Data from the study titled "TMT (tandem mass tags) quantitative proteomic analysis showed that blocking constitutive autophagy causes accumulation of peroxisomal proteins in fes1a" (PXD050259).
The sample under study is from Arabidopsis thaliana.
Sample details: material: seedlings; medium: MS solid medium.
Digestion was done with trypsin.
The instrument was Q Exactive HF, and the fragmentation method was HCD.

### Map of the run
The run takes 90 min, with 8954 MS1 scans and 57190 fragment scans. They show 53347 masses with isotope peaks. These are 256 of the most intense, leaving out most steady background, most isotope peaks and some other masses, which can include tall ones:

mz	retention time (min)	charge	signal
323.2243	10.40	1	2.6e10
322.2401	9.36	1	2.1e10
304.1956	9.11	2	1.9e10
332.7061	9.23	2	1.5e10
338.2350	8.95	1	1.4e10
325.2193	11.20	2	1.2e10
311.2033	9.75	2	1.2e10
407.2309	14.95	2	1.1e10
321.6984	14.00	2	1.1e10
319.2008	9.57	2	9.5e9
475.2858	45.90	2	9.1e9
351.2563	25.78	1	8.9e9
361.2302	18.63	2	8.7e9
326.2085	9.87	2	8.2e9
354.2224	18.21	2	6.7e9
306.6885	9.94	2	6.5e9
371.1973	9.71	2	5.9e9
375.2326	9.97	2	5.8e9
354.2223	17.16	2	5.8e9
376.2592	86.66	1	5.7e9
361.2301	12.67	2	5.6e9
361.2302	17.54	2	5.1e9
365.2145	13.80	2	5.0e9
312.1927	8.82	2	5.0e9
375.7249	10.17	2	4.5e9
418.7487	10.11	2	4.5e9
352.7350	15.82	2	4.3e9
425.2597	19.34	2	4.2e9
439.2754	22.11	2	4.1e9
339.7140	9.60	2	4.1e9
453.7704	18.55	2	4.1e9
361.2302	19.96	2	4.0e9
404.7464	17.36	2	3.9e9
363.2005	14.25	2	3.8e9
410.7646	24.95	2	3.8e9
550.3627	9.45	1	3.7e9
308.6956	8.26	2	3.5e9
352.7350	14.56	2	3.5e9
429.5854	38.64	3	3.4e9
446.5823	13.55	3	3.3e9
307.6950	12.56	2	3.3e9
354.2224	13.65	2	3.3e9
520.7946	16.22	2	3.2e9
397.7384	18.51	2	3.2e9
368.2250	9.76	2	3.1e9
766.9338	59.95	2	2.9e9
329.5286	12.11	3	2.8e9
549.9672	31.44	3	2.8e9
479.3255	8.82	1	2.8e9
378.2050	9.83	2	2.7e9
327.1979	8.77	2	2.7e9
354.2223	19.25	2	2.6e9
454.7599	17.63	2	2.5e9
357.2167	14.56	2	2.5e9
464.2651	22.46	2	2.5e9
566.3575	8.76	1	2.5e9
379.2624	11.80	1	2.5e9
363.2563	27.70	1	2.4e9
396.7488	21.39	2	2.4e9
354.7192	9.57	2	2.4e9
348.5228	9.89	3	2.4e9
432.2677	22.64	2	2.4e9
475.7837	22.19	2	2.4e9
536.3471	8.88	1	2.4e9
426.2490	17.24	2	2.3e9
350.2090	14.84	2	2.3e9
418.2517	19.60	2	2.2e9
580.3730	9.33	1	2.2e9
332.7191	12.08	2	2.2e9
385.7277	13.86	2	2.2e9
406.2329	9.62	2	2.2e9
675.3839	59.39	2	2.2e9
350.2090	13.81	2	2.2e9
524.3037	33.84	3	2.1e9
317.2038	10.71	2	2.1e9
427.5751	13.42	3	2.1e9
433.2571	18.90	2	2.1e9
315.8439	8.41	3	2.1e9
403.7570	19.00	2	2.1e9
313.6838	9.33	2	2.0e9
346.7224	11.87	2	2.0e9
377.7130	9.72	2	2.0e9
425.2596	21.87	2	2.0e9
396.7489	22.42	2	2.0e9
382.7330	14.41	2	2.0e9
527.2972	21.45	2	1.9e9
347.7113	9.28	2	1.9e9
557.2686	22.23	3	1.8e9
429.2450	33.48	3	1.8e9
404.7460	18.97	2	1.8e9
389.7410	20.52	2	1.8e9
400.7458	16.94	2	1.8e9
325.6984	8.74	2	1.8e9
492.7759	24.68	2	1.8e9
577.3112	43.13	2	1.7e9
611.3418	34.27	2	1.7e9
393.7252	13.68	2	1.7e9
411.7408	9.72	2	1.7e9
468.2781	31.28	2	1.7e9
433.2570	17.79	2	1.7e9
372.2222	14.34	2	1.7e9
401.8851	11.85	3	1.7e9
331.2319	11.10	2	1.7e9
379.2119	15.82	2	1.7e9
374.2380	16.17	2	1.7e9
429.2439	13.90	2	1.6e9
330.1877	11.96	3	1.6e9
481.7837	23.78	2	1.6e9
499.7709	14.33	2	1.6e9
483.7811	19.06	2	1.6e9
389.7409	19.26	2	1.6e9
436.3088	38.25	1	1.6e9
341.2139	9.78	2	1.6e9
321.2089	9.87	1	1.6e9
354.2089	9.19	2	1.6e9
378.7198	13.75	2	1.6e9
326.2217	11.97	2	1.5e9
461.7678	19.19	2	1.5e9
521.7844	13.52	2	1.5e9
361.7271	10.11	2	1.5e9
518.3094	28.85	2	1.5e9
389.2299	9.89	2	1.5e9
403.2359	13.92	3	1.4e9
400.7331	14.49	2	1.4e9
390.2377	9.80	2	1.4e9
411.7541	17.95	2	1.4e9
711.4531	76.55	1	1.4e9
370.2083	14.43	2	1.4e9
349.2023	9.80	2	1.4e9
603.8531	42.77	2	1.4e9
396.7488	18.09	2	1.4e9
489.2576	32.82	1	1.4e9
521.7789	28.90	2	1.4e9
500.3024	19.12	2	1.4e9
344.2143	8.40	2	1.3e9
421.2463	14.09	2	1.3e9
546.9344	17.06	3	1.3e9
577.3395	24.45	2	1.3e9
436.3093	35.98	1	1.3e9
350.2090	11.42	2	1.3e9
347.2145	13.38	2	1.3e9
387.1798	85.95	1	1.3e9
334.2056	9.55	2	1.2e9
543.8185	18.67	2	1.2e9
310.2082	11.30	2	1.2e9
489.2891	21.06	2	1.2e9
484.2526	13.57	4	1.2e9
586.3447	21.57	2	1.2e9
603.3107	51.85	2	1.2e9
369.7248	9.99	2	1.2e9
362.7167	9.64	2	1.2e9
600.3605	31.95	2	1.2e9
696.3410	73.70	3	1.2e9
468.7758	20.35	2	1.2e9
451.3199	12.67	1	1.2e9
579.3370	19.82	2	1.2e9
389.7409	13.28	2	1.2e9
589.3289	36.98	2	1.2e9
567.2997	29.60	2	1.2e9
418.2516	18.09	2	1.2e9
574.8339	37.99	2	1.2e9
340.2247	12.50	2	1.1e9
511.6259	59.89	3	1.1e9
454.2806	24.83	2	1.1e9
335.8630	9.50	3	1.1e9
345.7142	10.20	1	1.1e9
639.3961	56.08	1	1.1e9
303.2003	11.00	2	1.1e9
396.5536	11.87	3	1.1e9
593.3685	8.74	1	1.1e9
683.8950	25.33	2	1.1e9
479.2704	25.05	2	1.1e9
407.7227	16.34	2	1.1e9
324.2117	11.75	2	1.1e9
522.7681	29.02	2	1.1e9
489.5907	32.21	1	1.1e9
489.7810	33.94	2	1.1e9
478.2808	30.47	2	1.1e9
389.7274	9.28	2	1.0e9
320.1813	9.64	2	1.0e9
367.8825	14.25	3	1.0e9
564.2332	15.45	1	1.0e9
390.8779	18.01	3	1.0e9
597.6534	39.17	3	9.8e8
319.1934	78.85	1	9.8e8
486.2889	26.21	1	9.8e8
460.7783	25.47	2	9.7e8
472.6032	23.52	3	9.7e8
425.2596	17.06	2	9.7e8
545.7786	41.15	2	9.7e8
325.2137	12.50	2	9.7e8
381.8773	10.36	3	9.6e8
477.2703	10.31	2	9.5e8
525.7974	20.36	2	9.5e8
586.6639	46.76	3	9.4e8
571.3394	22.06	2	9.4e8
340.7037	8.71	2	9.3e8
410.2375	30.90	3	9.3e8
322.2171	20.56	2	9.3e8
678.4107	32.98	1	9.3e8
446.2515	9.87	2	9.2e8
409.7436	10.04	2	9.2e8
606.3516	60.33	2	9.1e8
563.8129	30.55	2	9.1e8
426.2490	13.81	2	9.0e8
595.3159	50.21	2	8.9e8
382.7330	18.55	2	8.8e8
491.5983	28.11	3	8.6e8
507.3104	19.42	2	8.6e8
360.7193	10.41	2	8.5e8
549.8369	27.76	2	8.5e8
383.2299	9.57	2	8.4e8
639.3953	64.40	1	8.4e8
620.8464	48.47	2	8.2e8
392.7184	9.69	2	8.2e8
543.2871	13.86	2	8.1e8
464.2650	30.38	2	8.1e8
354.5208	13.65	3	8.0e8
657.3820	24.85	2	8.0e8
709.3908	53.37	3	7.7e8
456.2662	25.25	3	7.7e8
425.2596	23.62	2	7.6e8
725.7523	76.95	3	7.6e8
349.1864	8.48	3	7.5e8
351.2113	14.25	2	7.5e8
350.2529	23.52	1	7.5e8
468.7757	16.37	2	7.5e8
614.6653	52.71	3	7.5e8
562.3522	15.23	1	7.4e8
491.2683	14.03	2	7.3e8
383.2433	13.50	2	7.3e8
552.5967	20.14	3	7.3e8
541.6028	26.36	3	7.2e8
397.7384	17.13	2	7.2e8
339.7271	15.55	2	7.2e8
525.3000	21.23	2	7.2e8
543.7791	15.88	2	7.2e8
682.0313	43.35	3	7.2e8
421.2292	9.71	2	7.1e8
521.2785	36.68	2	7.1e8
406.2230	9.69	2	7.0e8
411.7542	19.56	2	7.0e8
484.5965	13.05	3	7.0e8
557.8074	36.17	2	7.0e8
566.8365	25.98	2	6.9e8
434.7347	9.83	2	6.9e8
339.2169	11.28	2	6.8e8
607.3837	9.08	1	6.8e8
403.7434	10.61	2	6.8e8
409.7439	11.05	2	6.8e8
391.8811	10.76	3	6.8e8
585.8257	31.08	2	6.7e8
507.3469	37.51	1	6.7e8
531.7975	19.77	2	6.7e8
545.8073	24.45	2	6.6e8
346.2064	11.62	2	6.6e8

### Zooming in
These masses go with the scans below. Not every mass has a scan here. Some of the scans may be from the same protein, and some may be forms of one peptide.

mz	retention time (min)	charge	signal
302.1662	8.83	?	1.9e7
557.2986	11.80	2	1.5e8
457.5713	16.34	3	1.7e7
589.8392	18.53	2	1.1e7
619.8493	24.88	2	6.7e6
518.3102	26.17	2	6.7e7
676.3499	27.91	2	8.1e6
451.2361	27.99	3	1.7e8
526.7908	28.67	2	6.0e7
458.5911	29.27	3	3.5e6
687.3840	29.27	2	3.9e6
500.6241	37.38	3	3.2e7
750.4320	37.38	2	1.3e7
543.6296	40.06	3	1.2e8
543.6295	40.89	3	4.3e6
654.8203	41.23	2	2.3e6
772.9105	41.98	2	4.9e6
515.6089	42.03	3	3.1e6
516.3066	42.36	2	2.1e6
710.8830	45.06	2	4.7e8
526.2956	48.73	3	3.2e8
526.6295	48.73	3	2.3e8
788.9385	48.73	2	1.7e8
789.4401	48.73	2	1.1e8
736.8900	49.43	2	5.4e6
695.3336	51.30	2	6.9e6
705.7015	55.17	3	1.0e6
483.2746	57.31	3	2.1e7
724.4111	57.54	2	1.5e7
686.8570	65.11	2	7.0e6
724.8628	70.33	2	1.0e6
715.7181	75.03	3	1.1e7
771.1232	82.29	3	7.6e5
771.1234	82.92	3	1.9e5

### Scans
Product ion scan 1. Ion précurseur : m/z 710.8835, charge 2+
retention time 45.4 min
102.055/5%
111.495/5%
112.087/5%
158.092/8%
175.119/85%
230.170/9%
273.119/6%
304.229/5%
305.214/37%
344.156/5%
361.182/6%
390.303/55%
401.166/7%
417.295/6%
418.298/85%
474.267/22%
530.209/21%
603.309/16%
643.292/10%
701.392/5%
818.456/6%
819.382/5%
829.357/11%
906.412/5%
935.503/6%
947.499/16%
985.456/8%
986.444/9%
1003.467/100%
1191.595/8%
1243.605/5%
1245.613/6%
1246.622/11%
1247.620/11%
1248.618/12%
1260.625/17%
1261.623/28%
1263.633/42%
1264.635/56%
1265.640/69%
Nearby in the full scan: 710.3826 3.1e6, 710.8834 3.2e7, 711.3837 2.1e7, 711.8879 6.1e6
Assignments: y1 175.119, y3 361.182, y4 474.267, y5 603.309, y7 819.382, y8 906.412, y9 1003.467, b1 418.298, b5 818.456, b6 947.499, y1-NH3 158.092, y2-NH3 273.119, y3-NH3 344.156, y9-H2O 985.456, y9-NH3 986.444, a1 390.303, internal PSSE 401.166, internal PSSEE 530.209, internal PSSEEI 643.292, E immonium 102.055, R-NH3 immonium 112.087, whole tag 305.214
Proposed peptide: (tmtpro)-IPSSEEIADR
Confidence: 55%
Could also be: (tmtpro)-IPSTDEIADR, probability 45%
Different peptides fit this precursor.
Protein: 5-methyltetrahydropteroyltriglutamate--homocysteine methyltransferase 1 (MS1, O50008), if the peptide is right

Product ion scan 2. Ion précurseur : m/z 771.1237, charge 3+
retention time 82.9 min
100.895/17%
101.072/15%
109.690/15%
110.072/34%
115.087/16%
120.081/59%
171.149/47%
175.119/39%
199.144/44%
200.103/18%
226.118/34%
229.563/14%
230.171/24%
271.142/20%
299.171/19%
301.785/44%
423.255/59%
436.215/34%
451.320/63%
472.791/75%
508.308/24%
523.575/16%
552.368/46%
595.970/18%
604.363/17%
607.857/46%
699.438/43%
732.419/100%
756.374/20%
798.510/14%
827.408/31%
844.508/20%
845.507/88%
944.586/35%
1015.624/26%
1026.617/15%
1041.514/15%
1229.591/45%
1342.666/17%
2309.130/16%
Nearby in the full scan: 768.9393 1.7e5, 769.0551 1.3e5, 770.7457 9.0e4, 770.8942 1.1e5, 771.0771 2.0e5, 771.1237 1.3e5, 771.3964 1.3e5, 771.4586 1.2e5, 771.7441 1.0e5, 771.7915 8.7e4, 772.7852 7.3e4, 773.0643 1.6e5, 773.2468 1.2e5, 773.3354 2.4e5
Assignments: y1 451.320, y2 552.368, y3 699.438, y4 798.510, y6 1026.617, b3 604.363, b5 732.419, b6 845.507, b7 944.586, b8 1015.624, internal AQA 271.142, internal VAQ 299.171, Q immonium 101.072, F immonium 120.081
Proposed peptide: (tmtpro)-ALDAGIVAQAALDVFTK(tmtpro)
Confidence: 99%
Protein: D-3-phosphoglycerate dehydrogenase 1, chloroplastic (PGDH1, O49485)

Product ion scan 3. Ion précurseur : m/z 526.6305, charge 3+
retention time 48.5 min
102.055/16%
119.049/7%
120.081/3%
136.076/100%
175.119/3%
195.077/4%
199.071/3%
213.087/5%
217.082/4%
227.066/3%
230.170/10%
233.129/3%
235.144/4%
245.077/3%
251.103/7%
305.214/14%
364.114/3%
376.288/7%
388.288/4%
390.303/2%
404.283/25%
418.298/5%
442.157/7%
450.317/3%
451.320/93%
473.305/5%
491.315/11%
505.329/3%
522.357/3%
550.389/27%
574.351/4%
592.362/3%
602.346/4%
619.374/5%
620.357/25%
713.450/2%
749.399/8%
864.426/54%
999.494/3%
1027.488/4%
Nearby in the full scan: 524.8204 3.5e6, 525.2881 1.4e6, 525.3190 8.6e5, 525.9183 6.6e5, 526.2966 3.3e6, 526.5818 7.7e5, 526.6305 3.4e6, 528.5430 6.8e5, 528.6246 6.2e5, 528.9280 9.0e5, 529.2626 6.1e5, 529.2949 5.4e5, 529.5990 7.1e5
Assignments: y1 451.320, y2 550.389, y3 713.450, b1 404.283, b2 491.315, b3 620.357, b4 749.399, b5 864.426, b6 1027.488, b2-H2O 473.305, b3-H2O 602.346, a1 376.288, a3 592.362, a6 999.494, internal SE-H2O 199.071, internal SE 217.082, internal ED-H2O 227.066, internal ED 245.077, E immonium 102.055, Y immonium 136.076, whole tag 305.214
Proposed peptide: (tmtpro)-VSEEDYVK(tmtpro) isolated at M+1
Confidence: 99%
Protein: 5-methyltetrahydropteroyltriglutamate--homocysteine methyltransferase 1 (MS1, O50008)

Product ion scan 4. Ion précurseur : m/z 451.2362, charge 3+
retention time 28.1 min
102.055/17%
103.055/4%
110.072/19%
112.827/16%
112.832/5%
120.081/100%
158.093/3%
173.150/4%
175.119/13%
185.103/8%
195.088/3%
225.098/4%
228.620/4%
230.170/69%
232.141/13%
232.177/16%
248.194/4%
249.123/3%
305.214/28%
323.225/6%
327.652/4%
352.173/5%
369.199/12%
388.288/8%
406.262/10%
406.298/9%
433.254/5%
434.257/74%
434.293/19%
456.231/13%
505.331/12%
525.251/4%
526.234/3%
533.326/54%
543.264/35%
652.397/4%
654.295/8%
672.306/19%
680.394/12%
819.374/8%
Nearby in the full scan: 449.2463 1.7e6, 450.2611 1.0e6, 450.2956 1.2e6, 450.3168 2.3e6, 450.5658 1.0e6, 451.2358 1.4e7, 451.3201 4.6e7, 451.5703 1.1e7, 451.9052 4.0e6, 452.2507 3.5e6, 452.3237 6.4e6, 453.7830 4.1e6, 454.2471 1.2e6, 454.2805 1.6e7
Assignments: y1 175.119, y2 232.141, y3 369.199, y3(2+) 185.103, y4 456.231, y4(2+) 228.620, y5 543.264, y6 672.306, y7 819.374, b1 434.257, b2 533.326, b3 680.394, y1-NH3 158.093, y3-NH3 352.173, y5-H2O 525.251, y5-NH3 526.234, y6-H2O 654.295, y6-H2O(2+) 327.652, a1 406.262, a2 505.331, a3 652.397, internal HG 195.088, internal SH 225.098, E immonium 102.055, H immonium 110.072, F immonium 120.081, whole tag 305.214
Proposed peptide: (tmtpro)-EVFESSHGR
Confidence: 99%
Protein: D-3-phosphoglycerate dehydrogenase 1, chloroplastic (PGDH1, O49485)

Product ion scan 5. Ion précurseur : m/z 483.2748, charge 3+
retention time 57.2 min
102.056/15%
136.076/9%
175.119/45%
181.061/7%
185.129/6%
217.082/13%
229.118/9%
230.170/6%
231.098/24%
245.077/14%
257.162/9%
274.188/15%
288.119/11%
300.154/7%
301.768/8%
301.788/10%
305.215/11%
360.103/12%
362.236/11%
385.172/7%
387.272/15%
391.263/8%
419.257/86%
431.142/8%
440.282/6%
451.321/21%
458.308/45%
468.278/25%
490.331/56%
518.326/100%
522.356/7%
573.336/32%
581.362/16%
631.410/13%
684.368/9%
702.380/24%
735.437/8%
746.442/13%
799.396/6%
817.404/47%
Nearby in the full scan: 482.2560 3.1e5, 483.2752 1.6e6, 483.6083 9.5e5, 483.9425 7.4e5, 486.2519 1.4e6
Assignments: y1 175.119, y2 274.188, y3 387.272, y4 458.308, y5 573.336, y6 702.380, y7 817.404, b1 362.236, b2 419.257, b3 518.326, b4 631.410, b5 746.442, y2-NH3 257.162, y6-H2O 684.368, y7-H2O 799.396, a2 391.263, a3 490.331, internal AL 185.129, internal DE-CO 217.082, internal ID 229.118, internal DE 245.077, internal DAL 300.154, internal DED 360.103, internal DEDA 431.142, E immonium 102.056, whole tag 305.215
Proposed peptide: (tmtpro)-GGVIDEDALVR
Confidence: 99%
Protein: D-3-phosphoglycerate dehydrogenase 1, chloroplastic (PGDH1, O49485) (or a close relative)

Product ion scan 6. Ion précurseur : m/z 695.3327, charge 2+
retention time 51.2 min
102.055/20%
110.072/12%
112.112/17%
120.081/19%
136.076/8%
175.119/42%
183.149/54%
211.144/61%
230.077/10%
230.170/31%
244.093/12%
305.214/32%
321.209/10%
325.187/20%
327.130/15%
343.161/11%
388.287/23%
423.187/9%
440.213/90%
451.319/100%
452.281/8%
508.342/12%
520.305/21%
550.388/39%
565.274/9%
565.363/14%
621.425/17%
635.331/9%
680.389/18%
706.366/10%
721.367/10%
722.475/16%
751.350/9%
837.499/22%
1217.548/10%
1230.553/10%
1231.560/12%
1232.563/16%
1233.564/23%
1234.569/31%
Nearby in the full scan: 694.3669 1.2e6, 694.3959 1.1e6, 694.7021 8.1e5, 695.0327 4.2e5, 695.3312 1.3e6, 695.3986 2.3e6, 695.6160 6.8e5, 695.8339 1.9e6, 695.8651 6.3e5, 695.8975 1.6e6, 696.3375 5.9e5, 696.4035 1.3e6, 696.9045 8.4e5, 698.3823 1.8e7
Assignments: y1 175.119, y4 565.274, b1 452.281, E immonium 102.055, F immonium 120.081, whole tag 305.214
Proposed peptide: (tmtpro)-FEDENFER
Confidence: 90%
Protein: Peptidyl-prolyl cis-trans isomerase CYP18-3 (CYP18-3, P34790) (or a close relative)

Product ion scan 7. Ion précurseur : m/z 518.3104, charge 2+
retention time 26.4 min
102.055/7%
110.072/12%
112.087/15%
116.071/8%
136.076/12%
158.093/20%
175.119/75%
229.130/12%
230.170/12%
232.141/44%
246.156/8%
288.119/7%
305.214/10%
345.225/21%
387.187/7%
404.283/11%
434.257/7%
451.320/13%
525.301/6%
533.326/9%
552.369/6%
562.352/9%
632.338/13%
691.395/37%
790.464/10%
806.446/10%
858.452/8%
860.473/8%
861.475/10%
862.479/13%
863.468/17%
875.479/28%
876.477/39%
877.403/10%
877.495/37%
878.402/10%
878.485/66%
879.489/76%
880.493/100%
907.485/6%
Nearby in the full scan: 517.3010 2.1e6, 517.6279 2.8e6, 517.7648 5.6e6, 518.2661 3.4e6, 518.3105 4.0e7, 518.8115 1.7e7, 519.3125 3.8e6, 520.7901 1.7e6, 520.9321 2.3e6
Assignments: y1 175.119, y2 246.156, y3 345.225, y6 632.338, b1 404.283, b3 562.352, b4 691.395, b5 790.464, y1-NH3 158.093, y2-NH3 229.130, internal GTE 288.119, internal GTEV 387.187, E immonium 102.055, R-NH3 immonium 112.087, whole tag 305.214
Proposed peptide: (tmtpro)-VGTEVAR
Confidence: 98%
Protein: D-3-phosphoglycerate dehydrogenase 1, chloroplastic (PGDH1, O49485) (or a close relative)

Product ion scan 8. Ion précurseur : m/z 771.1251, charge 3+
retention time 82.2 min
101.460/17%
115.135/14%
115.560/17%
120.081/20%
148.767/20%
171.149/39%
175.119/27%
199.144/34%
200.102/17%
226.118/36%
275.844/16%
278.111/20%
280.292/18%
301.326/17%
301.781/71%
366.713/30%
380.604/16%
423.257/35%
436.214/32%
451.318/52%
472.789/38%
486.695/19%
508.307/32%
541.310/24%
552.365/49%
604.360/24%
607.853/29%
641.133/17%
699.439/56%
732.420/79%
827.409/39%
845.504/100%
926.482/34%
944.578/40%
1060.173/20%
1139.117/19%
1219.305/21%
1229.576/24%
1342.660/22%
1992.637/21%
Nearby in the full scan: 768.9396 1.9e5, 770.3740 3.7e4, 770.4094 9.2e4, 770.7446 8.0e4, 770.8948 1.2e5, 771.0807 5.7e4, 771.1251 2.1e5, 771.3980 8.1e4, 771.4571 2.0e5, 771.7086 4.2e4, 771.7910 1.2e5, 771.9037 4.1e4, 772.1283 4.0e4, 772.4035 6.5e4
Same precursor as scan 2. Recurring here: scan 2's b3, b5, b6, b7, y1, y2 and y3.
Assignments: y1 451.318, y2 552.365, y3 699.439, b3 604.360, b5 732.420, b6 845.504, b7 944.578, F immonium 120.081
Proposed peptide: (tmtpro)-ALDAGIVAQAALDVFTK(tmtpro)
Confidence: 90%
Protein: D-3-phosphoglycerate dehydrogenase 1, chloroplastic (PGDH1, O49485)

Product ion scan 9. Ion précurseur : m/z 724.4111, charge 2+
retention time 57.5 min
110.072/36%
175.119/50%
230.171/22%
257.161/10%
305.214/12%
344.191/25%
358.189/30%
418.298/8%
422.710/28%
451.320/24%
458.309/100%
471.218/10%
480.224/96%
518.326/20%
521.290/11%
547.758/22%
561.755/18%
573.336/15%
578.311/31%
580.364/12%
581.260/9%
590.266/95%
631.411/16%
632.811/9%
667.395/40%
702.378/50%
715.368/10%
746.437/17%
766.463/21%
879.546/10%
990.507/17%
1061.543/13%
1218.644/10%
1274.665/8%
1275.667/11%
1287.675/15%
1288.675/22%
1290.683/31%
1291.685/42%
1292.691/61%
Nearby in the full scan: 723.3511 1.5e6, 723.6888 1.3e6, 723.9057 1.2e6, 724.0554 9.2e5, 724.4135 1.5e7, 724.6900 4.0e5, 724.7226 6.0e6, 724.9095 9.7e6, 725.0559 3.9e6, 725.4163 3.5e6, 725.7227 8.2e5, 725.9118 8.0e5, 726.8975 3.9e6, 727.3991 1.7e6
The same neutral mass as scan 5, in a different charge state and at about the same time. The peaks in common include that scan's b3, b4, b5, y1, y4, y5 and y6.
Assignments: y1 175.119, y4 458.309, y5 573.336, y6 702.378, b3 518.326, b4 631.411, b5 746.437, b7 990.507, b8 1061.543, y2-NH3 257.161, whole tag 305.214
Proposed peptide: (tmtpro)-GGVIDEDALVR
Confidence: 99%
Protein: D-3-phosphoglycerate dehydrogenase 1, chloroplastic (PGDH1, O49485) (or a close relative)

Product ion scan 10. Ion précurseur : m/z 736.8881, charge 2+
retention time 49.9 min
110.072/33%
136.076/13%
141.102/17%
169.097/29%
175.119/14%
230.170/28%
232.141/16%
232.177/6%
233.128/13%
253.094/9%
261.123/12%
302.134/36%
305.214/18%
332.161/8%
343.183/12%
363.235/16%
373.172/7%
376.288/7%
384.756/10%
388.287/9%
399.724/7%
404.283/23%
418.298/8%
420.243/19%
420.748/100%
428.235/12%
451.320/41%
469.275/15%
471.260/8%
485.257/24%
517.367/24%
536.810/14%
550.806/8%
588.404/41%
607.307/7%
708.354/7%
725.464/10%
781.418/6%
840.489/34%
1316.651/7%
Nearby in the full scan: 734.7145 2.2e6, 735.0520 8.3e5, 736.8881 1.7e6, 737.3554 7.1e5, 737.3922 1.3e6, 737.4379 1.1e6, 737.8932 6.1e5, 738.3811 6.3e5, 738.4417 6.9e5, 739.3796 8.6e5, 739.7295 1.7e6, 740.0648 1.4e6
Assignments: y3 302.134, y4 373.172, b1 404.283, b2 517.367, b3 588.404, b4 725.464, b5 840.489, b5(2+) 420.748, b6(2+) 469.275, b7(2+) 550.806, a1 376.288, internal AP-CO 141.102, internal AP 169.097, internal PY-CO 233.128, internal HD 253.094, internal PY 261.123, internal PYA 332.161, H immonium 110.072, Y immonium 136.076, whole tag 305.214
Proposed peptide: (tmtpro)-VIAHDPYAPAD
Confidence: 99%
Protein: D-3-phosphoglycerate dehydrogenase 1, chloroplastic (PGDH1, O49485)

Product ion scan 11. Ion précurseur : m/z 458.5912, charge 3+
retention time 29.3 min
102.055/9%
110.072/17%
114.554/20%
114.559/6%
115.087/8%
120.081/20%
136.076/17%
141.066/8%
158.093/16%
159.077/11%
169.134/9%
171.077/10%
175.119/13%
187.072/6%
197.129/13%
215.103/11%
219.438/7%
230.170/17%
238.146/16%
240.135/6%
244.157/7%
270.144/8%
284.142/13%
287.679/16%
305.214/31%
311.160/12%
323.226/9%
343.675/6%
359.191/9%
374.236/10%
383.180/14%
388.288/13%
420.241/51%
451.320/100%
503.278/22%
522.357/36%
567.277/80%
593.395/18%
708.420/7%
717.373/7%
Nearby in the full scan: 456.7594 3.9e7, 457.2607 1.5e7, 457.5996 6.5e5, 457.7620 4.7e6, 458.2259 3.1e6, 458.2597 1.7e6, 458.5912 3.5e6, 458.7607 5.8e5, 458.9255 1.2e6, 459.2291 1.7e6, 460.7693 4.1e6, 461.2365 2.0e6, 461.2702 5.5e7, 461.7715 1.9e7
Assignments: y1 451.320, y2 522.357, y3 593.395, y4 708.420, b1 420.241, b2 567.277, b2-CH4SO 503.278, b4-CH4SO 717.373, internal DA-CO 159.077, internal DA 187.072, internal VD 215.103, whole tag 305.214
Proposed peptide: (tmtpro)-N(deam)M(ox)VDAAK(tmtpro)
Confidence: 99%
Protein: 5-methyltetrahydropteroyltriglutamate--homocysteine methyltransferase 1 (MS1, O50008)

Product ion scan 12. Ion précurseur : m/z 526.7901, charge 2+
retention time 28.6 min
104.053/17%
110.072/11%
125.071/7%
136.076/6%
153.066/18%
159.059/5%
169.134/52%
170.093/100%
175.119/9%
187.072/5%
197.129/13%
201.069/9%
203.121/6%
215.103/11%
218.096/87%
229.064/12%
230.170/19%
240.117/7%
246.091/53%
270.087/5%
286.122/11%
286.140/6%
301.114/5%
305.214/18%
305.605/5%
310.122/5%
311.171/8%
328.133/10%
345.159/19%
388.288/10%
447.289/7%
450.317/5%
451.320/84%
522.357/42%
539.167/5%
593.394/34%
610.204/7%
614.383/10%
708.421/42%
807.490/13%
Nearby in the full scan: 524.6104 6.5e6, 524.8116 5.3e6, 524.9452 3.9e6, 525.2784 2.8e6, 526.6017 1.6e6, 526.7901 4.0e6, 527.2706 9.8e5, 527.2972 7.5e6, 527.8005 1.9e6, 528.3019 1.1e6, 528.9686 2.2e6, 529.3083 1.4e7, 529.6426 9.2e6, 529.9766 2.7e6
Relative to scan 11, the neutral mass is about 321.19 Da lighter. Shared peaks include that scan's y1, y2, y3 and y4. Moved by the same mass: that scan's b2 to 246.091.
Assignments: y1 451.320, y2 522.357, y3 593.394, y4 708.421, y5 807.490, b2 246.091, b3 345.159, b2-NH3 229.064, b3-NH3 328.133, a2 218.096, internal DA 187.072, internal VD 215.103, internal VDA 286.140, M immonium 104.053, whole tag 305.214
Proposed peptide: NMVDAAK(tmtpro)
Confidence: 99%
Protein: 5-methyltetrahydropteroyltriglutamate--homocysteine methyltransferase 1 (MS1, O50008)

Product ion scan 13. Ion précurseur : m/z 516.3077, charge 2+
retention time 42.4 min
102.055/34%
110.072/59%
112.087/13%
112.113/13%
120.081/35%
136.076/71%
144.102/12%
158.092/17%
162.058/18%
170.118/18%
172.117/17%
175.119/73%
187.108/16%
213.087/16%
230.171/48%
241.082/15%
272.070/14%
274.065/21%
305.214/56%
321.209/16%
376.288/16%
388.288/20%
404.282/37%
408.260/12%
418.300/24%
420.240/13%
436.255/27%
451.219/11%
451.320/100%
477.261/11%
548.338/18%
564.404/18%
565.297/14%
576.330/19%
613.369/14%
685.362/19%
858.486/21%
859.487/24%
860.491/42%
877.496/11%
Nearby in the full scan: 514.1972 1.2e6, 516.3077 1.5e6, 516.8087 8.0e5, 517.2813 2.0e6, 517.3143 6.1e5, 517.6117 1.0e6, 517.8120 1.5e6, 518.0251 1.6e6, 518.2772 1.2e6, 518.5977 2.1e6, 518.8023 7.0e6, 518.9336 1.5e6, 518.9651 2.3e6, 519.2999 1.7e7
Assignments: no ion series assigned
Proposed peptide: no confident match

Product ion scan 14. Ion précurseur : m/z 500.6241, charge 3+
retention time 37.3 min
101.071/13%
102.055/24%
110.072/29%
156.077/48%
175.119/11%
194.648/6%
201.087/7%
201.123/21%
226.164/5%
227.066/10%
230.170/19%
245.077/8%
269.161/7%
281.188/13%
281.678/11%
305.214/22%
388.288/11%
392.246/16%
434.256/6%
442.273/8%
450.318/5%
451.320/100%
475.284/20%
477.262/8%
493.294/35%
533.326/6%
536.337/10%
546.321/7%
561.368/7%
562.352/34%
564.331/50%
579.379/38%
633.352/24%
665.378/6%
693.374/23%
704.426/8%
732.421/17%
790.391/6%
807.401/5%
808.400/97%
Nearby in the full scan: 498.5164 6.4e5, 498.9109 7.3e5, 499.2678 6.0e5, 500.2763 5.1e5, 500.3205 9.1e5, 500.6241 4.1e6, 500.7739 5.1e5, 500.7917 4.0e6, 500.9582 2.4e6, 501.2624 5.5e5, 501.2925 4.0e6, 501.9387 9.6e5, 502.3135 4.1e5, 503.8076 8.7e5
Assignments: y1 451.320, y1(2+) 226.164, y2 579.379, b1 392.246, b2 493.294, b3 564.331, b4 693.374, b5 808.400, y2-H2O 561.368, y2-NH3 562.352, y2-NH3(2+) 281.678, b2-H2O 475.284, b3-H2O 546.321, b5-H2O 790.391, a3 536.337, a4 665.378, internal AE 201.087, internal ED-H2O 227.066, internal ED 245.077, Q immonium 101.071, E immonium 102.055, whole tag 305.214
Proposed peptide: (tmtpro)-STAEDLQK(tmtpro)
Confidence: 99%
Protein: 5-methyltetrahydropteroyltriglutamate--homocysteine methyltransferase 1 (MS1, O50008)

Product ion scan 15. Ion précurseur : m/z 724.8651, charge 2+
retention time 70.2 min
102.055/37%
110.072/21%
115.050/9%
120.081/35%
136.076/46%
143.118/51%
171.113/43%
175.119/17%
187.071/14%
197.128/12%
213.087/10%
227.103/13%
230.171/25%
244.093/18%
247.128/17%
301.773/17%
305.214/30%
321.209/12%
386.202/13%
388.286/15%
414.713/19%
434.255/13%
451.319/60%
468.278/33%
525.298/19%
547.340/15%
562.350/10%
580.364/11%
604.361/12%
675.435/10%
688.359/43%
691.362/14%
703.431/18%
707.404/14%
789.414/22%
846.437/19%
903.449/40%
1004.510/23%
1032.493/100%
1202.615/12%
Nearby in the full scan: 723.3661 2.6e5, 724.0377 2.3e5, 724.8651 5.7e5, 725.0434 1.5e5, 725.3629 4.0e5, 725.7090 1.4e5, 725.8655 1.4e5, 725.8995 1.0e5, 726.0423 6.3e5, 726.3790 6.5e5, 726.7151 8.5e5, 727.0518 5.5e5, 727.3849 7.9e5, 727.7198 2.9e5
Assignments: y2 247.128, b1 468.278, b2 525.298, b3 688.359, b4 789.414, b5 846.437, b6 903.449, b7 1032.493, b9 1202.615, internal GGE 244.093, E immonium 102.055, Y immonium 136.076, whole tag 305.214
Proposed peptide: (tmtpro)-YGYTGGEIGLD
Confidence: 99%
Protein: 5-methyltetrahydropteroyltriglutamate--homocysteine methyltransferase 1 (MS1, O50008)

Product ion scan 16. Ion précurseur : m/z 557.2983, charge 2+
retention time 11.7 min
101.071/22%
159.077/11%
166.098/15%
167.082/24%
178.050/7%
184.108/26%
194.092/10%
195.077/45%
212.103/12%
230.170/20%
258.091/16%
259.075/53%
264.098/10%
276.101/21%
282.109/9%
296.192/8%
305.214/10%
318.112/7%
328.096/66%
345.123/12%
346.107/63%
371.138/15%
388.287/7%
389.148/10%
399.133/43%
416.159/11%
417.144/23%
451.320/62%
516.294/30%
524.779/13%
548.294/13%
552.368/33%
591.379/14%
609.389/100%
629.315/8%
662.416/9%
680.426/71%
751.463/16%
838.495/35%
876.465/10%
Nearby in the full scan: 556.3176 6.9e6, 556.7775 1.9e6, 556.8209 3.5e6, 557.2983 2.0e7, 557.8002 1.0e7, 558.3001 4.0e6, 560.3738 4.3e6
Assignments: y1 451.320, y2 552.368, y3 609.389, y4 680.426, y5 751.463, y6 838.495, b2 276.101, y3-H2O 591.379, y4-H2O 662.416, b2-CH4SO 212.103, b2-H2O 258.091, b2-NH3 259.075, b3-H2O 345.123, b3-NH3 346.107, b4-H2O 416.159, b4-NH3 417.144, a1 101.071, precursor-H2O(2+) 548.294, internal SA 159.077, whole tag 305.214
Proposed peptide: QM(ox)SAAGTK(tmtpro)
Confidence: 99%
Protein: 5-methyltetrahydropteroyltriglutamate--homocysteine methyltransferase 1 (MS1, O50008)

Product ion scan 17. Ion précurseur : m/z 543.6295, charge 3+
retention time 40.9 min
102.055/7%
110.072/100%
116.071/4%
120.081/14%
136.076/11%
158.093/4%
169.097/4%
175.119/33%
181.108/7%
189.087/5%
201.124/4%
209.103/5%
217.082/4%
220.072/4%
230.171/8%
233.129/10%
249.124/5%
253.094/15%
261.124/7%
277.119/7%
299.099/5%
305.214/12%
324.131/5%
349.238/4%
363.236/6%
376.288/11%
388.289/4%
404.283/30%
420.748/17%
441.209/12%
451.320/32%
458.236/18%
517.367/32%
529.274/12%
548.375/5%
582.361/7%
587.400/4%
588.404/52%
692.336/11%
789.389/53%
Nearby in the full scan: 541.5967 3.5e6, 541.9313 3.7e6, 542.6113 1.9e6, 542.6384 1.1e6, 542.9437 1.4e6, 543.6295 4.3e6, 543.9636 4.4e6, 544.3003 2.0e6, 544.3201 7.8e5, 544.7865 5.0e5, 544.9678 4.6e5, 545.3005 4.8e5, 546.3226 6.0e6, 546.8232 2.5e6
Relative to scan 10, the neutral mass is about 156.11 Da heavier. The peaks in common include that scan's b1, b2, b3 and b5(2+). Moved by the same mass: scan 10's y3 to 458.236 (y4 here), y4 to 529.274 (y5 here).
Assignments: y1 175.119, y4 458.236, y5 529.274, y6 692.336, y7 789.389, b1 404.283, b2 517.367, b3 588.404, b4(2+) 363.236, b5(2+) 420.748, y1-NH3 158.093, y4-NH3 441.209, a1 376.288, internal AP 169.097, internal AH-CO 181.108, internal AH 209.103, internal PY-CO 233.129, internal HD 253.094, internal PY 261.124, internal AHD 324.131, H immonium 110.072, Y immonium 136.076, whole tag 305.214
Proposed peptide: (tmtpro)-VIAHDPYAPADR
Confidence: 99%
Protein: D-3-phosphoglycerate dehydrogenase 1, chloroplastic (PGDH1, O49485)

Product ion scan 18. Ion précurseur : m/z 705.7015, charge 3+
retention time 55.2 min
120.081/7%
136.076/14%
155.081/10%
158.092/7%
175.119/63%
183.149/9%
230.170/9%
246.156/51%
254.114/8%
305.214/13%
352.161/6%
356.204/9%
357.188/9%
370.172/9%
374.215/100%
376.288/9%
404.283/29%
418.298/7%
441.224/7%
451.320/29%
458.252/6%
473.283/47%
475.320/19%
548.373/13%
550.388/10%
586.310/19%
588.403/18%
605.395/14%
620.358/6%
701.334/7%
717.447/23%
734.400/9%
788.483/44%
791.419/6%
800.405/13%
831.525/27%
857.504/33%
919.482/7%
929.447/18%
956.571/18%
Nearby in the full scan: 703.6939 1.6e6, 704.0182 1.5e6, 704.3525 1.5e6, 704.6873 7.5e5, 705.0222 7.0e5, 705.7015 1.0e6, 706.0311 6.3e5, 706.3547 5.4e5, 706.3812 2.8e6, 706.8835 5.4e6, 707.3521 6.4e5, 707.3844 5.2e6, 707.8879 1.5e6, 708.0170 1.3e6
Assignments: y1 451.320, y2 548.373, y3 605.395, b1 418.298, b3 620.358, b5 734.400, b6 791.419, b7 919.482, F immonium 120.081, whole tag 305.214
Proposed peptide: (tmtpro)-ISDGGGQEADEFGPK(tmtpro)
Confidence: 90%
Protein: At3g60410 (At3g60410, Q9C5E4)

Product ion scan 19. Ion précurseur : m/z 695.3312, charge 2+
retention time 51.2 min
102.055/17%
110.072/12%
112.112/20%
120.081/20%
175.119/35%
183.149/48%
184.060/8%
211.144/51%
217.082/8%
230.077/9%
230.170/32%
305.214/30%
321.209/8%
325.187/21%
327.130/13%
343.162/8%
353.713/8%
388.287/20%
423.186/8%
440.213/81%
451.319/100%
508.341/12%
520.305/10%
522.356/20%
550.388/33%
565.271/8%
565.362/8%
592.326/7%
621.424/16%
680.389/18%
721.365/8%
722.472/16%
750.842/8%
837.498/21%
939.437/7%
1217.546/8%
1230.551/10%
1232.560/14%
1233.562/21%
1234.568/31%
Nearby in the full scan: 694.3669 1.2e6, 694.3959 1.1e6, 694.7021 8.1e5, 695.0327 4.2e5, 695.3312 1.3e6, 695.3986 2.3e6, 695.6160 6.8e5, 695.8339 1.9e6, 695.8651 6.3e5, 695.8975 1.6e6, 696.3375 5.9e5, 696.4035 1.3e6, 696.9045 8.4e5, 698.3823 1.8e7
Assignments: y1 175.119, y4 565.271, b5 939.437, E immonium 102.055, F immonium 120.081, whole tag 305.214
Proposed peptide: (tmtpro)-FEDENFER
Confidence: 90%
Protein: Peptidyl-prolyl cis-trans isomerase CYP18-3 (CYP18-3, P34790) (or a close relative)

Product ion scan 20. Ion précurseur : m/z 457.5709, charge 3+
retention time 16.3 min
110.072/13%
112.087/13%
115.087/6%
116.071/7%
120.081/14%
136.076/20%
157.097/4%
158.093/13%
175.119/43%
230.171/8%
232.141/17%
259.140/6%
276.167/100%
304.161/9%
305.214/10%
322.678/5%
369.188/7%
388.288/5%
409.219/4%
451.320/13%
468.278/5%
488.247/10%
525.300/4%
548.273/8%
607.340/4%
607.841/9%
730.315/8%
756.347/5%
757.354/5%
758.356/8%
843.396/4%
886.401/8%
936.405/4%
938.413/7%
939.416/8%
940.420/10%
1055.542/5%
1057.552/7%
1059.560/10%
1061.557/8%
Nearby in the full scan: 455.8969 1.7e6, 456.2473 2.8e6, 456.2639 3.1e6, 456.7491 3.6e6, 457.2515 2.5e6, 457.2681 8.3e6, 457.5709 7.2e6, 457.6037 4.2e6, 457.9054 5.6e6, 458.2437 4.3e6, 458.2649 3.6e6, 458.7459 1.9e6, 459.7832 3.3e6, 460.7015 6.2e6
Assignments: y1 175.119, y2 276.167, y4 488.247, y5(2+) 322.678, b1 468.278, b2 525.300, b7(2+) 548.273, y1-NH3 158.093, y2-NH3 259.140, y8-NH3 886.401, internal DRP 369.188, R-NH3 immonium 112.087, Y immonium 136.076, whole tag 305.214
Proposed peptide: (tmtpro)-YGSDRPDTR
Confidence: 99%
Protein: Aspartate--tRNA ligase, chloroplastic/mitochondrial (At4g33760, F4JJT9)

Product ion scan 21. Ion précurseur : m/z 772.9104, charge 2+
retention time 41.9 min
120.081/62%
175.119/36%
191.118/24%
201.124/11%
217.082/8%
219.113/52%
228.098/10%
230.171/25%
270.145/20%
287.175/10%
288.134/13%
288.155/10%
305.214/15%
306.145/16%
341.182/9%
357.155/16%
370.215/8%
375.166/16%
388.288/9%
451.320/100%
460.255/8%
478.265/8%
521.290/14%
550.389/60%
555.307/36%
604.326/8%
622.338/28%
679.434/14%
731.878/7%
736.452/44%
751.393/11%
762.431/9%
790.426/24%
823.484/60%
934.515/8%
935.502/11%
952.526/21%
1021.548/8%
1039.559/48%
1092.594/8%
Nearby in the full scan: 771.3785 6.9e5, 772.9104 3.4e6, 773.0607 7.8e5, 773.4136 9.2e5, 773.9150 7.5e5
Assignments: y1 451.320, y2 550.389, y3 679.434, y4 736.452, y5 823.484, y6 952.526, y7 1039.559, b2 219.113, b3 306.145, y6-H2O 934.515, y6-NH3 935.502, y7-H2O 1021.548, b3-H2O 288.134, b4-H2O 375.166, a2 191.118, internal SL 201.124, internal SE 217.082, internal SSL-H2O 270.145, internal SSL 288.155, F immonium 120.081, whole tag 305.214
Proposed peptide: FASSLSESGEVK(tmtpro)
Confidence: 99%
Protein: D-3-phosphoglycerate dehydrogenase 1, chloroplastic (PGDH1, O49485)

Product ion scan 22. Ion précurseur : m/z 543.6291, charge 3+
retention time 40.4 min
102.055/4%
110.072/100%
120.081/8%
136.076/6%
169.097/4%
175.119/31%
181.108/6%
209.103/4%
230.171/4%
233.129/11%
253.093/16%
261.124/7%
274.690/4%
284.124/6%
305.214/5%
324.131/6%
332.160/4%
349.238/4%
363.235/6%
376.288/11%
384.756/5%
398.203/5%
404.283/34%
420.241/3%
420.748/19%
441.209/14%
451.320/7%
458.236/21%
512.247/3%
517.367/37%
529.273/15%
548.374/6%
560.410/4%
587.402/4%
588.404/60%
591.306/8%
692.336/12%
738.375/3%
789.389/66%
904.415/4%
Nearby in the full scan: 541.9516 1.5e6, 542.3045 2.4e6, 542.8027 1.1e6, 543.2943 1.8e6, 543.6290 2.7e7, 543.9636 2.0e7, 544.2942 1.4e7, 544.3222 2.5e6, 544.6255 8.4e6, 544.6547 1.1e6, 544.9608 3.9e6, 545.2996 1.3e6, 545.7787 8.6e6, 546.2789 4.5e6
Same precursor as scan 17. Shared peaks include scan 17's b3, b4(2+), b5(2+), y1, y4, y5, y6 and y7.
Assignments: y1 175.119, y4 458.236, y5 529.273, y6 692.336, y7 789.389, y8 904.415, b1 404.283, b2 517.367, b3 588.404, b4(2+) 363.235, b5(2+) 420.748, y4-NH3 441.209, y5-NH3 512.247, a1 376.288, a3 560.410, internal AP 169.097, internal AH-CO 181.108, internal AH 209.103, internal PY-CO 233.129, internal HD 253.093, internal PY 261.124, internal PAD 284.124, internal AHD 324.131, internal PYA 332.160, H immonium 110.072, Y immonium 136.076, whole tag 305.214
Proposed peptide: (tmtpro)-VIAHDPYAPADR
Confidence: 99%
Protein: D-3-phosphoglycerate dehydrogenase 1, chloroplastic (PGDH1, O49485)

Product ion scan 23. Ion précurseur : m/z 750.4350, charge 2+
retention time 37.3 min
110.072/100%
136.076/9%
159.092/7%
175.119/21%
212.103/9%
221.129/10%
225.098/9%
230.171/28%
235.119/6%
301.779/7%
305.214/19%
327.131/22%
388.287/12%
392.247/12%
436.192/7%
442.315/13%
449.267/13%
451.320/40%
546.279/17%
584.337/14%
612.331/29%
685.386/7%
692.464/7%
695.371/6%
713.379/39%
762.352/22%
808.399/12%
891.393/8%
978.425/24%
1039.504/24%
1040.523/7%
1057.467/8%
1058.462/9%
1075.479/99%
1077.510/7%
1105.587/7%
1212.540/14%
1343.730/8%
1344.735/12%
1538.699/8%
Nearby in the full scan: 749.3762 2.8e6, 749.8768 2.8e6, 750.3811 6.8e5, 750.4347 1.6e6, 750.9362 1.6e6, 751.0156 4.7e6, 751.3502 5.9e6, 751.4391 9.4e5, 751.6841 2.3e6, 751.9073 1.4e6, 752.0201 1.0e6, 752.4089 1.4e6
Same neutral mass as scan 14, at another charge and at about the same time. The peaks in common include scan 14's b1, b5 and y1.
Assignments: y1 451.320, y3 692.464, b1 392.247, b5 808.399, whole tag 305.214
Proposed peptide: (tmtpro)-STAEDLQK(tmtpro)
Confidence: 90%
Protein: 5-methyltetrahydropteroyltriglutamate--homocysteine methyltransferase 1 (MS1, O50008)
Probably co-isolated: (tmtpro)-SGYTPNDHPSESEWNAR [z=3] - y1 175.119, b2 449.267, y4 546.279, b3 612.331, b4 713.379, y6 762.352, y7 891.393, y8 978.425, b7 1039.504, y9 1075.479, y10 1212.540

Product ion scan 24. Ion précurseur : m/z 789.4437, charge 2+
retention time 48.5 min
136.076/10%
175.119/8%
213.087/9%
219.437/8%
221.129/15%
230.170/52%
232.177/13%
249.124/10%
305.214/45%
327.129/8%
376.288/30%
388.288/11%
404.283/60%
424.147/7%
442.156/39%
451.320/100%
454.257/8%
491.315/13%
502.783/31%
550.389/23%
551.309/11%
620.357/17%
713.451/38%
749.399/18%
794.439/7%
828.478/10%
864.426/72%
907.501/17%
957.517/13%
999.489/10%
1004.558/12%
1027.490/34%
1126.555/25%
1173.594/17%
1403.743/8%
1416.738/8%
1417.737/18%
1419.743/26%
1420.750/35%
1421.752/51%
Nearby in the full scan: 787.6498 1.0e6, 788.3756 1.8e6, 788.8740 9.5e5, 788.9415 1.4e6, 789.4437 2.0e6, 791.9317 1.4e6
Assignments: y1 451.320, y2 550.389, y3 713.451, y4 828.478, y5 957.517, y7 1173.594, b1 404.283, b2 491.315, b3 620.357, b4 749.399, b5 864.426, b6 1027.490, b7 1126.555, a1 376.288, a6 999.489, Y immonium 136.076, whole tag 305.214
Proposed peptide: (tmtpro)-VSEEDYVK(tmtpro) isolated at M+1
Confidence: 99%
Protein: 5-methyltetrahydropteroyltriglutamate--homocysteine methyltransferase 1 (MS1, O50008)

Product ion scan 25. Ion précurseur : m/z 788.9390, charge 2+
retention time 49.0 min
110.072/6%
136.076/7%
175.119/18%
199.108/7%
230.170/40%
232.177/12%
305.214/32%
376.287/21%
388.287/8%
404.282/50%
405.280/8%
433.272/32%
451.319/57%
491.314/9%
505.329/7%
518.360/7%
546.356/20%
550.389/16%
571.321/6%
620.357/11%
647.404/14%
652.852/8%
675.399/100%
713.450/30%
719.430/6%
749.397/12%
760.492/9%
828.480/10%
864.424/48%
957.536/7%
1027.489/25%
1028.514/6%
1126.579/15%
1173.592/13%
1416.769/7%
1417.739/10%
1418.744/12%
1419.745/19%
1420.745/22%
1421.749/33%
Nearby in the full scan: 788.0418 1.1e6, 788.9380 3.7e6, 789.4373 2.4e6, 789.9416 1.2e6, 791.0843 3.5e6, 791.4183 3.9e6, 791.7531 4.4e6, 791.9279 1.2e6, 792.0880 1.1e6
Assignments: y1 451.319, y2 550.389, y3 713.450, y4 828.480, y7 1173.592, b1 404.282, b2 491.314, b3 620.357, b4 749.397, b5 864.424, b6 1027.489, a1 376.287, Y immonium 136.076, whole tag 305.214
Proposed peptide: (tmtpro)-VSEEDYVK(tmtpro)
Confidence: 99%
Protein: 5-methyltetrahydropteroyltriglutamate--homocysteine methyltransferase 1 (MS1, O50008)

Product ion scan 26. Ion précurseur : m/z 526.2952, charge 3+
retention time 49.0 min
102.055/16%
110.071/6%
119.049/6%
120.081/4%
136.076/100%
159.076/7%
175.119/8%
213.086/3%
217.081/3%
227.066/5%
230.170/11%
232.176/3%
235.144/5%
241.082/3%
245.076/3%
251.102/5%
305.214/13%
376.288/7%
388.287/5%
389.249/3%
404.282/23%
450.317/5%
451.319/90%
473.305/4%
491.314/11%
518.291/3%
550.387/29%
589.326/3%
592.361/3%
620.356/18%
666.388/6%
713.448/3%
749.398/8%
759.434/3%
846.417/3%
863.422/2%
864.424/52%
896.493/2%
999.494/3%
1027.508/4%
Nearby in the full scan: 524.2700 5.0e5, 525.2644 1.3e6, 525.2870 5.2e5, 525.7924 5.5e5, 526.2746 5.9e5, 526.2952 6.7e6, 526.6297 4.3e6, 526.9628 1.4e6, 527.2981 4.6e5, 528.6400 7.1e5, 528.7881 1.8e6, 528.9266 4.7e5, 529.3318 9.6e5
The same neutral mass as scan 25, at another charge and at about the same time. Shared peaks include that scan's b1, b2, b3, b4, b5, y1, y2 and y3.
Assignments: y1 451.319, y2 550.387, y3 713.448, b1 404.282, b2 491.314, b3 620.356, b4 749.398, b5 864.424, b2-H2O 473.305, b5-H2O 846.417, a1 376.288, a3 592.361, internal SE 217.081, internal ED-H2O 227.066, internal ED 245.076, E immonium 102.055, Y immonium 136.076, whole tag 305.214
Proposed peptide: (tmtpro)-VSEEDYVK(tmtpro)
Confidence: 99%
Protein: 5-methyltetrahydropteroyltriglutamate--homocysteine methyltransferase 1 (MS1, O50008)

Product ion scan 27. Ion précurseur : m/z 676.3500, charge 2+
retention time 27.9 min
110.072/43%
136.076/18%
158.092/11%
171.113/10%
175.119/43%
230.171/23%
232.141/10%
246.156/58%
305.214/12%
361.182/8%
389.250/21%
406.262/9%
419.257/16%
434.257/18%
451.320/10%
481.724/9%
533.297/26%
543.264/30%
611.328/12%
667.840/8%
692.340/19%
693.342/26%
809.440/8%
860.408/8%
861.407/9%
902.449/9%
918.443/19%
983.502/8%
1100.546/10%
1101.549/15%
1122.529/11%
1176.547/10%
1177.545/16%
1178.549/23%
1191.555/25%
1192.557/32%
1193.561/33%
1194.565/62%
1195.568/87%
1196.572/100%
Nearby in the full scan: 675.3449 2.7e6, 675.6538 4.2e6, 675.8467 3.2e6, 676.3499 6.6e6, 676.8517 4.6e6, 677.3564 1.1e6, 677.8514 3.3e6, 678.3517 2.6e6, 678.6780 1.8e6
The same neutral mass as scan 4, in a different charge state and at about the same time. The peaks in common include scan 4's b1, y1, y2 and y5.
Assignments: y1 175.119, y2 232.141, y5 543.264, y8 918.443, b1 434.257, b4 809.440, b6 983.502, y1-NH3 158.092, a1 406.262, precursor-NH3(2+) 667.840, H immonium 110.072, whole tag 305.214
Proposed peptide: (tmtpro)-EVFESSHGR
Confidence: 99%
Protein: D-3-phosphoglycerate dehydrogenase 1, chloroplastic (PGDH1, O49485)

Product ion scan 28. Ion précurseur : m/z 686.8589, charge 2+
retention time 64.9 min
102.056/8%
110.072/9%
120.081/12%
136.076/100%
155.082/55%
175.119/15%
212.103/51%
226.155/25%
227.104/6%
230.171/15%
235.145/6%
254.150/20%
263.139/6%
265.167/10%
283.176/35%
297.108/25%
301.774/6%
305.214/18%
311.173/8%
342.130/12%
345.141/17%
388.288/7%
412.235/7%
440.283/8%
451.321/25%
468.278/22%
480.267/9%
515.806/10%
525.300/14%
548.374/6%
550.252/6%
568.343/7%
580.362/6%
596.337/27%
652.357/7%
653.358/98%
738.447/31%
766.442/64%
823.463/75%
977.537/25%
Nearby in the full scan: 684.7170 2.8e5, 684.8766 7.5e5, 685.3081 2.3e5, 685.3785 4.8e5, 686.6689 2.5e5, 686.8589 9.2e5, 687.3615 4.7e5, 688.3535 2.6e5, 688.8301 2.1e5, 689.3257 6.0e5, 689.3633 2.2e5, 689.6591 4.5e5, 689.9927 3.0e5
Assignments: y2 297.108, y5 550.252, b1 468.278, b2 525.300, b3 596.337, b4 653.358, b5 766.442, b6 823.463, b8 977.537, a1 440.283, a3 568.343, a5 738.447, internal GP 155.082, internal GPG 212.103, internal VY-CO 235.145, internal PGV 254.150, internal VY 263.139, internal GPGV 311.173, Y immonium 136.076, whole tag 305.214
Proposed peptide: (tmtpro)-YGAGIGPGVYD
Confidence: 99%
Protein: 5-methyltetrahydropteroyltriglutamate--homocysteine methyltransferase 1 (MS1, O50008) (or a close relative)

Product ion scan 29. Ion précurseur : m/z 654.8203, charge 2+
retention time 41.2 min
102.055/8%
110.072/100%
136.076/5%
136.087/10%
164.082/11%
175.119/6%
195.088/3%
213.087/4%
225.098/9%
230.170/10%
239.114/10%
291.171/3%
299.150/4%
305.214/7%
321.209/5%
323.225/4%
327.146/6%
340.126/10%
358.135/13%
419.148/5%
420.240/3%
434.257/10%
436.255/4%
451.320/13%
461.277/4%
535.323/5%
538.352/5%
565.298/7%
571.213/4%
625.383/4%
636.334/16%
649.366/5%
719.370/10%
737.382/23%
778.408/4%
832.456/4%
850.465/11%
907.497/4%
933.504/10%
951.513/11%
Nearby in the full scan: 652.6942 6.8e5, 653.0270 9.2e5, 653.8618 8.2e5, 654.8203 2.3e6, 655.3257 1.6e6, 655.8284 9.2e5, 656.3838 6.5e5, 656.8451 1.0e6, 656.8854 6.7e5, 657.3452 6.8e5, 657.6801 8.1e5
Assignments: y3 358.135, b1 434.257, b2 565.298, b3 636.334, b4 737.382, b5 850.465, b6 951.513, y3-H2O 340.126, b4-H2O 719.370, b5-H2O 832.456, b6-H2O 933.504, internal HS 225.098, internal TH 239.114, E immonium 102.055, H immonium 110.072, whole tag 305.214
Proposed peptide: (tmtpro)-EMATLTHSD
Confidence: 90%
Protein: Vacuole membrane protein KMS1 (KMS1, Q5XF36)

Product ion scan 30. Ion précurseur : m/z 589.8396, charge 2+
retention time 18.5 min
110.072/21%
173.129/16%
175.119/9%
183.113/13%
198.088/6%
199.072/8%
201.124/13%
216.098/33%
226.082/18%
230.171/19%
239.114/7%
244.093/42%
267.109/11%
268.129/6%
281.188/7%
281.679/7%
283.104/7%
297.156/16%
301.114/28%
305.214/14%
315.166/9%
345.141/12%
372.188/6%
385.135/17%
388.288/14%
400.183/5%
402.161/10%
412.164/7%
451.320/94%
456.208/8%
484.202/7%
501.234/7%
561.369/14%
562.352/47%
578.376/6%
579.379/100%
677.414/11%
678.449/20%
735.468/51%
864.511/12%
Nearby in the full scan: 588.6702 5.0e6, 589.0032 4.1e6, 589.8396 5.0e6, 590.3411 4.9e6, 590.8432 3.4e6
Assignments: y1 451.320, y2 579.379, y3 678.449, y4 735.468, y5 864.511, b2 201.124, b3 315.166, b5 501.234, y2-H2O 561.369, y2-NH3 562.352, b2-H2O 183.113, b3-H2O 297.156, b5-NH3 484.202, a2 173.129, internal TN-H2O 198.088, internal TN 216.098, internal NE-H2O 226.082, internal NE 244.093, internal NEG-H2O 283.104, internal NEG 301.114, internal TNE 345.141, internal NEGV 400.183, internal TNEG 402.161, whole tag 305.214
Proposed peptide: VTNEGVQK(tmtpro)
Confidence: 99%
Protein: 5-methyltetrahydropteroyltriglutamate--homocysteine methyltransferase 1 (MS1, O50008)

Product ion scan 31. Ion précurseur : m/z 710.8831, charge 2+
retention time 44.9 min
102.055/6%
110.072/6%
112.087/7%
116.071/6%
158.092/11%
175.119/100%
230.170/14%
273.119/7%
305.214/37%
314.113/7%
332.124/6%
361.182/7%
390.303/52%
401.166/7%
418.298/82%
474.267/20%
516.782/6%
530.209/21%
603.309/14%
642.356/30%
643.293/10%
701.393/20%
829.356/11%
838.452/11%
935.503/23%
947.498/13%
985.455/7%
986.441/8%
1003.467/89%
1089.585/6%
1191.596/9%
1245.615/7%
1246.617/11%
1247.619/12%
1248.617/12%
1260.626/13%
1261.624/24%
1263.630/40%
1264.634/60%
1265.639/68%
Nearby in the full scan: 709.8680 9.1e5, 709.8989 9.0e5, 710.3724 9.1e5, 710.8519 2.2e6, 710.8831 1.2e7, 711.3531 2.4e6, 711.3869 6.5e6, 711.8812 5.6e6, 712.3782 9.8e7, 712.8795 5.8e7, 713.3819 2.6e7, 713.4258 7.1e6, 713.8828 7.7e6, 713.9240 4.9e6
Assignments: y1 175.119, y3 361.182, y4 474.267, y5 603.309, y9 1003.467, b1 418.298, b6 947.498, y1-NH3 158.092, y2-NH3 273.119, y9-H2O 985.455, y9-NH3 986.441, a1 390.303, internal PSSE 401.166, internal PSSEE 530.209, internal PSSEEI 643.293, E immonium 102.055, R-NH3 immonium 112.087, whole tag 305.214
Proposed peptide: (tmtpro)-IPSSEEIADR
Confidence: 60%
Could also be: (tmtpro)-IPSTDEIADR, probability 40%
Different peptides fit this precursor.
Protein: 5-methyltetrahydropteroyltriglutamate--homocysteine methyltransferase 1 (MS1, O50008), if the peptide is right

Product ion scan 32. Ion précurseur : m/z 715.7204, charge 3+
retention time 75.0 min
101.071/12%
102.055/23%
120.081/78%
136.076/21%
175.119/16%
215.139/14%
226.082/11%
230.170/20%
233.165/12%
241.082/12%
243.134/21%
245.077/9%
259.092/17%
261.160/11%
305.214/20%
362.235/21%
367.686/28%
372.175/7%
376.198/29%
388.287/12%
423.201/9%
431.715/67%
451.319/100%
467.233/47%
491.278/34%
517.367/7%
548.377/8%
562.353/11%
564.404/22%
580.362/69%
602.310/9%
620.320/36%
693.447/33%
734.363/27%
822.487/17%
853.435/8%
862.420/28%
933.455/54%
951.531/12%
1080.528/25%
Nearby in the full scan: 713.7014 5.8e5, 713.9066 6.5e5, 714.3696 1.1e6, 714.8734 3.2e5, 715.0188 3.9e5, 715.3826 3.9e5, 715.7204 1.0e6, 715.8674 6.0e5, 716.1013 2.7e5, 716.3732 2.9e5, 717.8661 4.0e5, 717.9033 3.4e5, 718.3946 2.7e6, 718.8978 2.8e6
Assignments: y1 451.319, y2 580.362, y3 693.447, y4 822.487, y5 951.531, b1 362.235, b2 491.278, b3 620.320, b4 734.363, b5 862.420, b6 933.455, b7 1080.528, y2-H2O 562.353, b3-H2O 602.310, internal LE-CO 215.139, internal FL-CO 233.165, internal EE-H2O 241.082, internal LE 243.134, internal EE 259.092, internal FL 261.160, internal LEE 372.175, Q immonium 101.071, E immonium 102.055, F immonium 120.081, whole tag 305.214
Proposed peptide: (tmtpro)-GEENQAFLEELEK(tmtpro) isolated at M+1
Confidence: 90%

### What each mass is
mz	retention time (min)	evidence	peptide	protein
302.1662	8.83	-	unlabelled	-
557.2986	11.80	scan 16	QM(ox)SAAGTK(tmtpro)	MS1
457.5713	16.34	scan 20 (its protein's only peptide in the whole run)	(tmtpro)-YGSDRPDTR	At4g33760 (rests on one peptide)
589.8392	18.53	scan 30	VTNEGVQK(tmtpro)	MS1
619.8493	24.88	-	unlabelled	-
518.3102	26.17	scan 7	(tmtpro)-VGTEVAR	PGDH1 (or a close relative)
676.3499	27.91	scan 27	(tmtpro)-EVFESSHGR	PGDH1
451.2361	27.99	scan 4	(tmtpro)-EVFESSHGR	PGDH1
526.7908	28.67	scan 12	NMVDAAK(tmtpro)	MS1
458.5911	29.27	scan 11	(tmtpro)-N(deam)M(ox)VDAAK(tmtpro)	MS1
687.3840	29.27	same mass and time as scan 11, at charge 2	(tmtpro)-N(deam)M(ox)VDAAK(tmtpro)	MS1
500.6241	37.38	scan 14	(tmtpro)-STAEDLQK(tmtpro)	MS1
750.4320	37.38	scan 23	(tmtpro)-STAEDLQK(tmtpro)	MS1
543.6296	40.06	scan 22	(tmtpro)-VIAHDPYAPADR	PGDH1
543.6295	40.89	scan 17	(tmtpro)-VIAHDPYAPADR	PGDH1
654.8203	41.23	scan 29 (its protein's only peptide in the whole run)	(tmtpro)-EMATLTHSD	KMS1 (rests on one peptide)
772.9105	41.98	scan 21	FASSLSESGEVK(tmtpro)	PGDH1
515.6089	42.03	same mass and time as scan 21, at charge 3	FASSLSESGEVK(tmtpro)	PGDH1
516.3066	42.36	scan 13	unlabelled	-
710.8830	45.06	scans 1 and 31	(tmtpro)-IPSSEEIADR (uncertain)	MS1, if the peptide is right
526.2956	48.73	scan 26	(tmtpro)-VSEEDYVK(tmtpro)	MS1
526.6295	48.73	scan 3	(tmtpro)-VSEEDYVK(tmtpro) isolated at M+1	MS1
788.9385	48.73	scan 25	(tmtpro)-VSEEDYVK(tmtpro)	MS1
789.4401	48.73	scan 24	(tmtpro)-VSEEDYVK(tmtpro) isolated at M+1	MS1
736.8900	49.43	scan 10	(tmtpro)-VIAHDPYAPAD	PGDH1
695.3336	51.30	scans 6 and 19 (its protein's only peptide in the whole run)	(tmtpro)-FEDENFER	CYP18-3 (or a close relative) (rests on one peptide)
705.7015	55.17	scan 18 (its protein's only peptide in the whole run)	(tmtpro)-ISDGGGQEADEFGPK(tmtpro)	At3g60410 (Q9C5E4) (rests on one peptide)
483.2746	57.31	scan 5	(tmtpro)-GGVIDEDALVR	PGDH1 (or a close relative)
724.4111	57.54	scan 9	(tmtpro)-GGVIDEDALVR	PGDH1 (or a close relative)
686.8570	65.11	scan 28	(tmtpro)-YGAGIGPGVYD	MS1 (or a close relative)
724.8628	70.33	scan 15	(tmtpro)-YGYTGGEIGLD	MS1
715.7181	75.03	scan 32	(tmtpro)-GEENQAFLEELEK(tmtpro) isolated at M+1	-
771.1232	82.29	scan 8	(tmtpro)-ALDAGIVAQAALDVFTK(tmtpro)	PGDH1
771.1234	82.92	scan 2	(tmtpro)-ALDAGIVAQAALDVFTK(tmtpro)	PGDH1

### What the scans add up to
- Scans 2, 4, 5, 7, 8, 9, 10, 17, 21, 22 and 27: 7 peptides of D-3-phosphoglycerate dehydrogenase 1, chloroplastic (PGDH1, O49485). These scans cover residues 116-124, 211-217, 226-237, 292-319 and 492-503 of its 603 residues. 2 of the peptides could also come from a close relative.
- Scans 3, 11, 12, 14, 15, 16, 23, 24, 25, 26, 28 and 30: 7 peptides of 5-methyltetrahydropteroyltriglutamate--homocysteine methyltransferase 1 (MS1, O50008). These scans cover residues 29-36, 48-55, 82-92, 393-400, 458-465, 689-699 and 749-755 of its 765 residues. 1 of the peptides could also come from a close relative. Scans 1 and 31 may belong here too.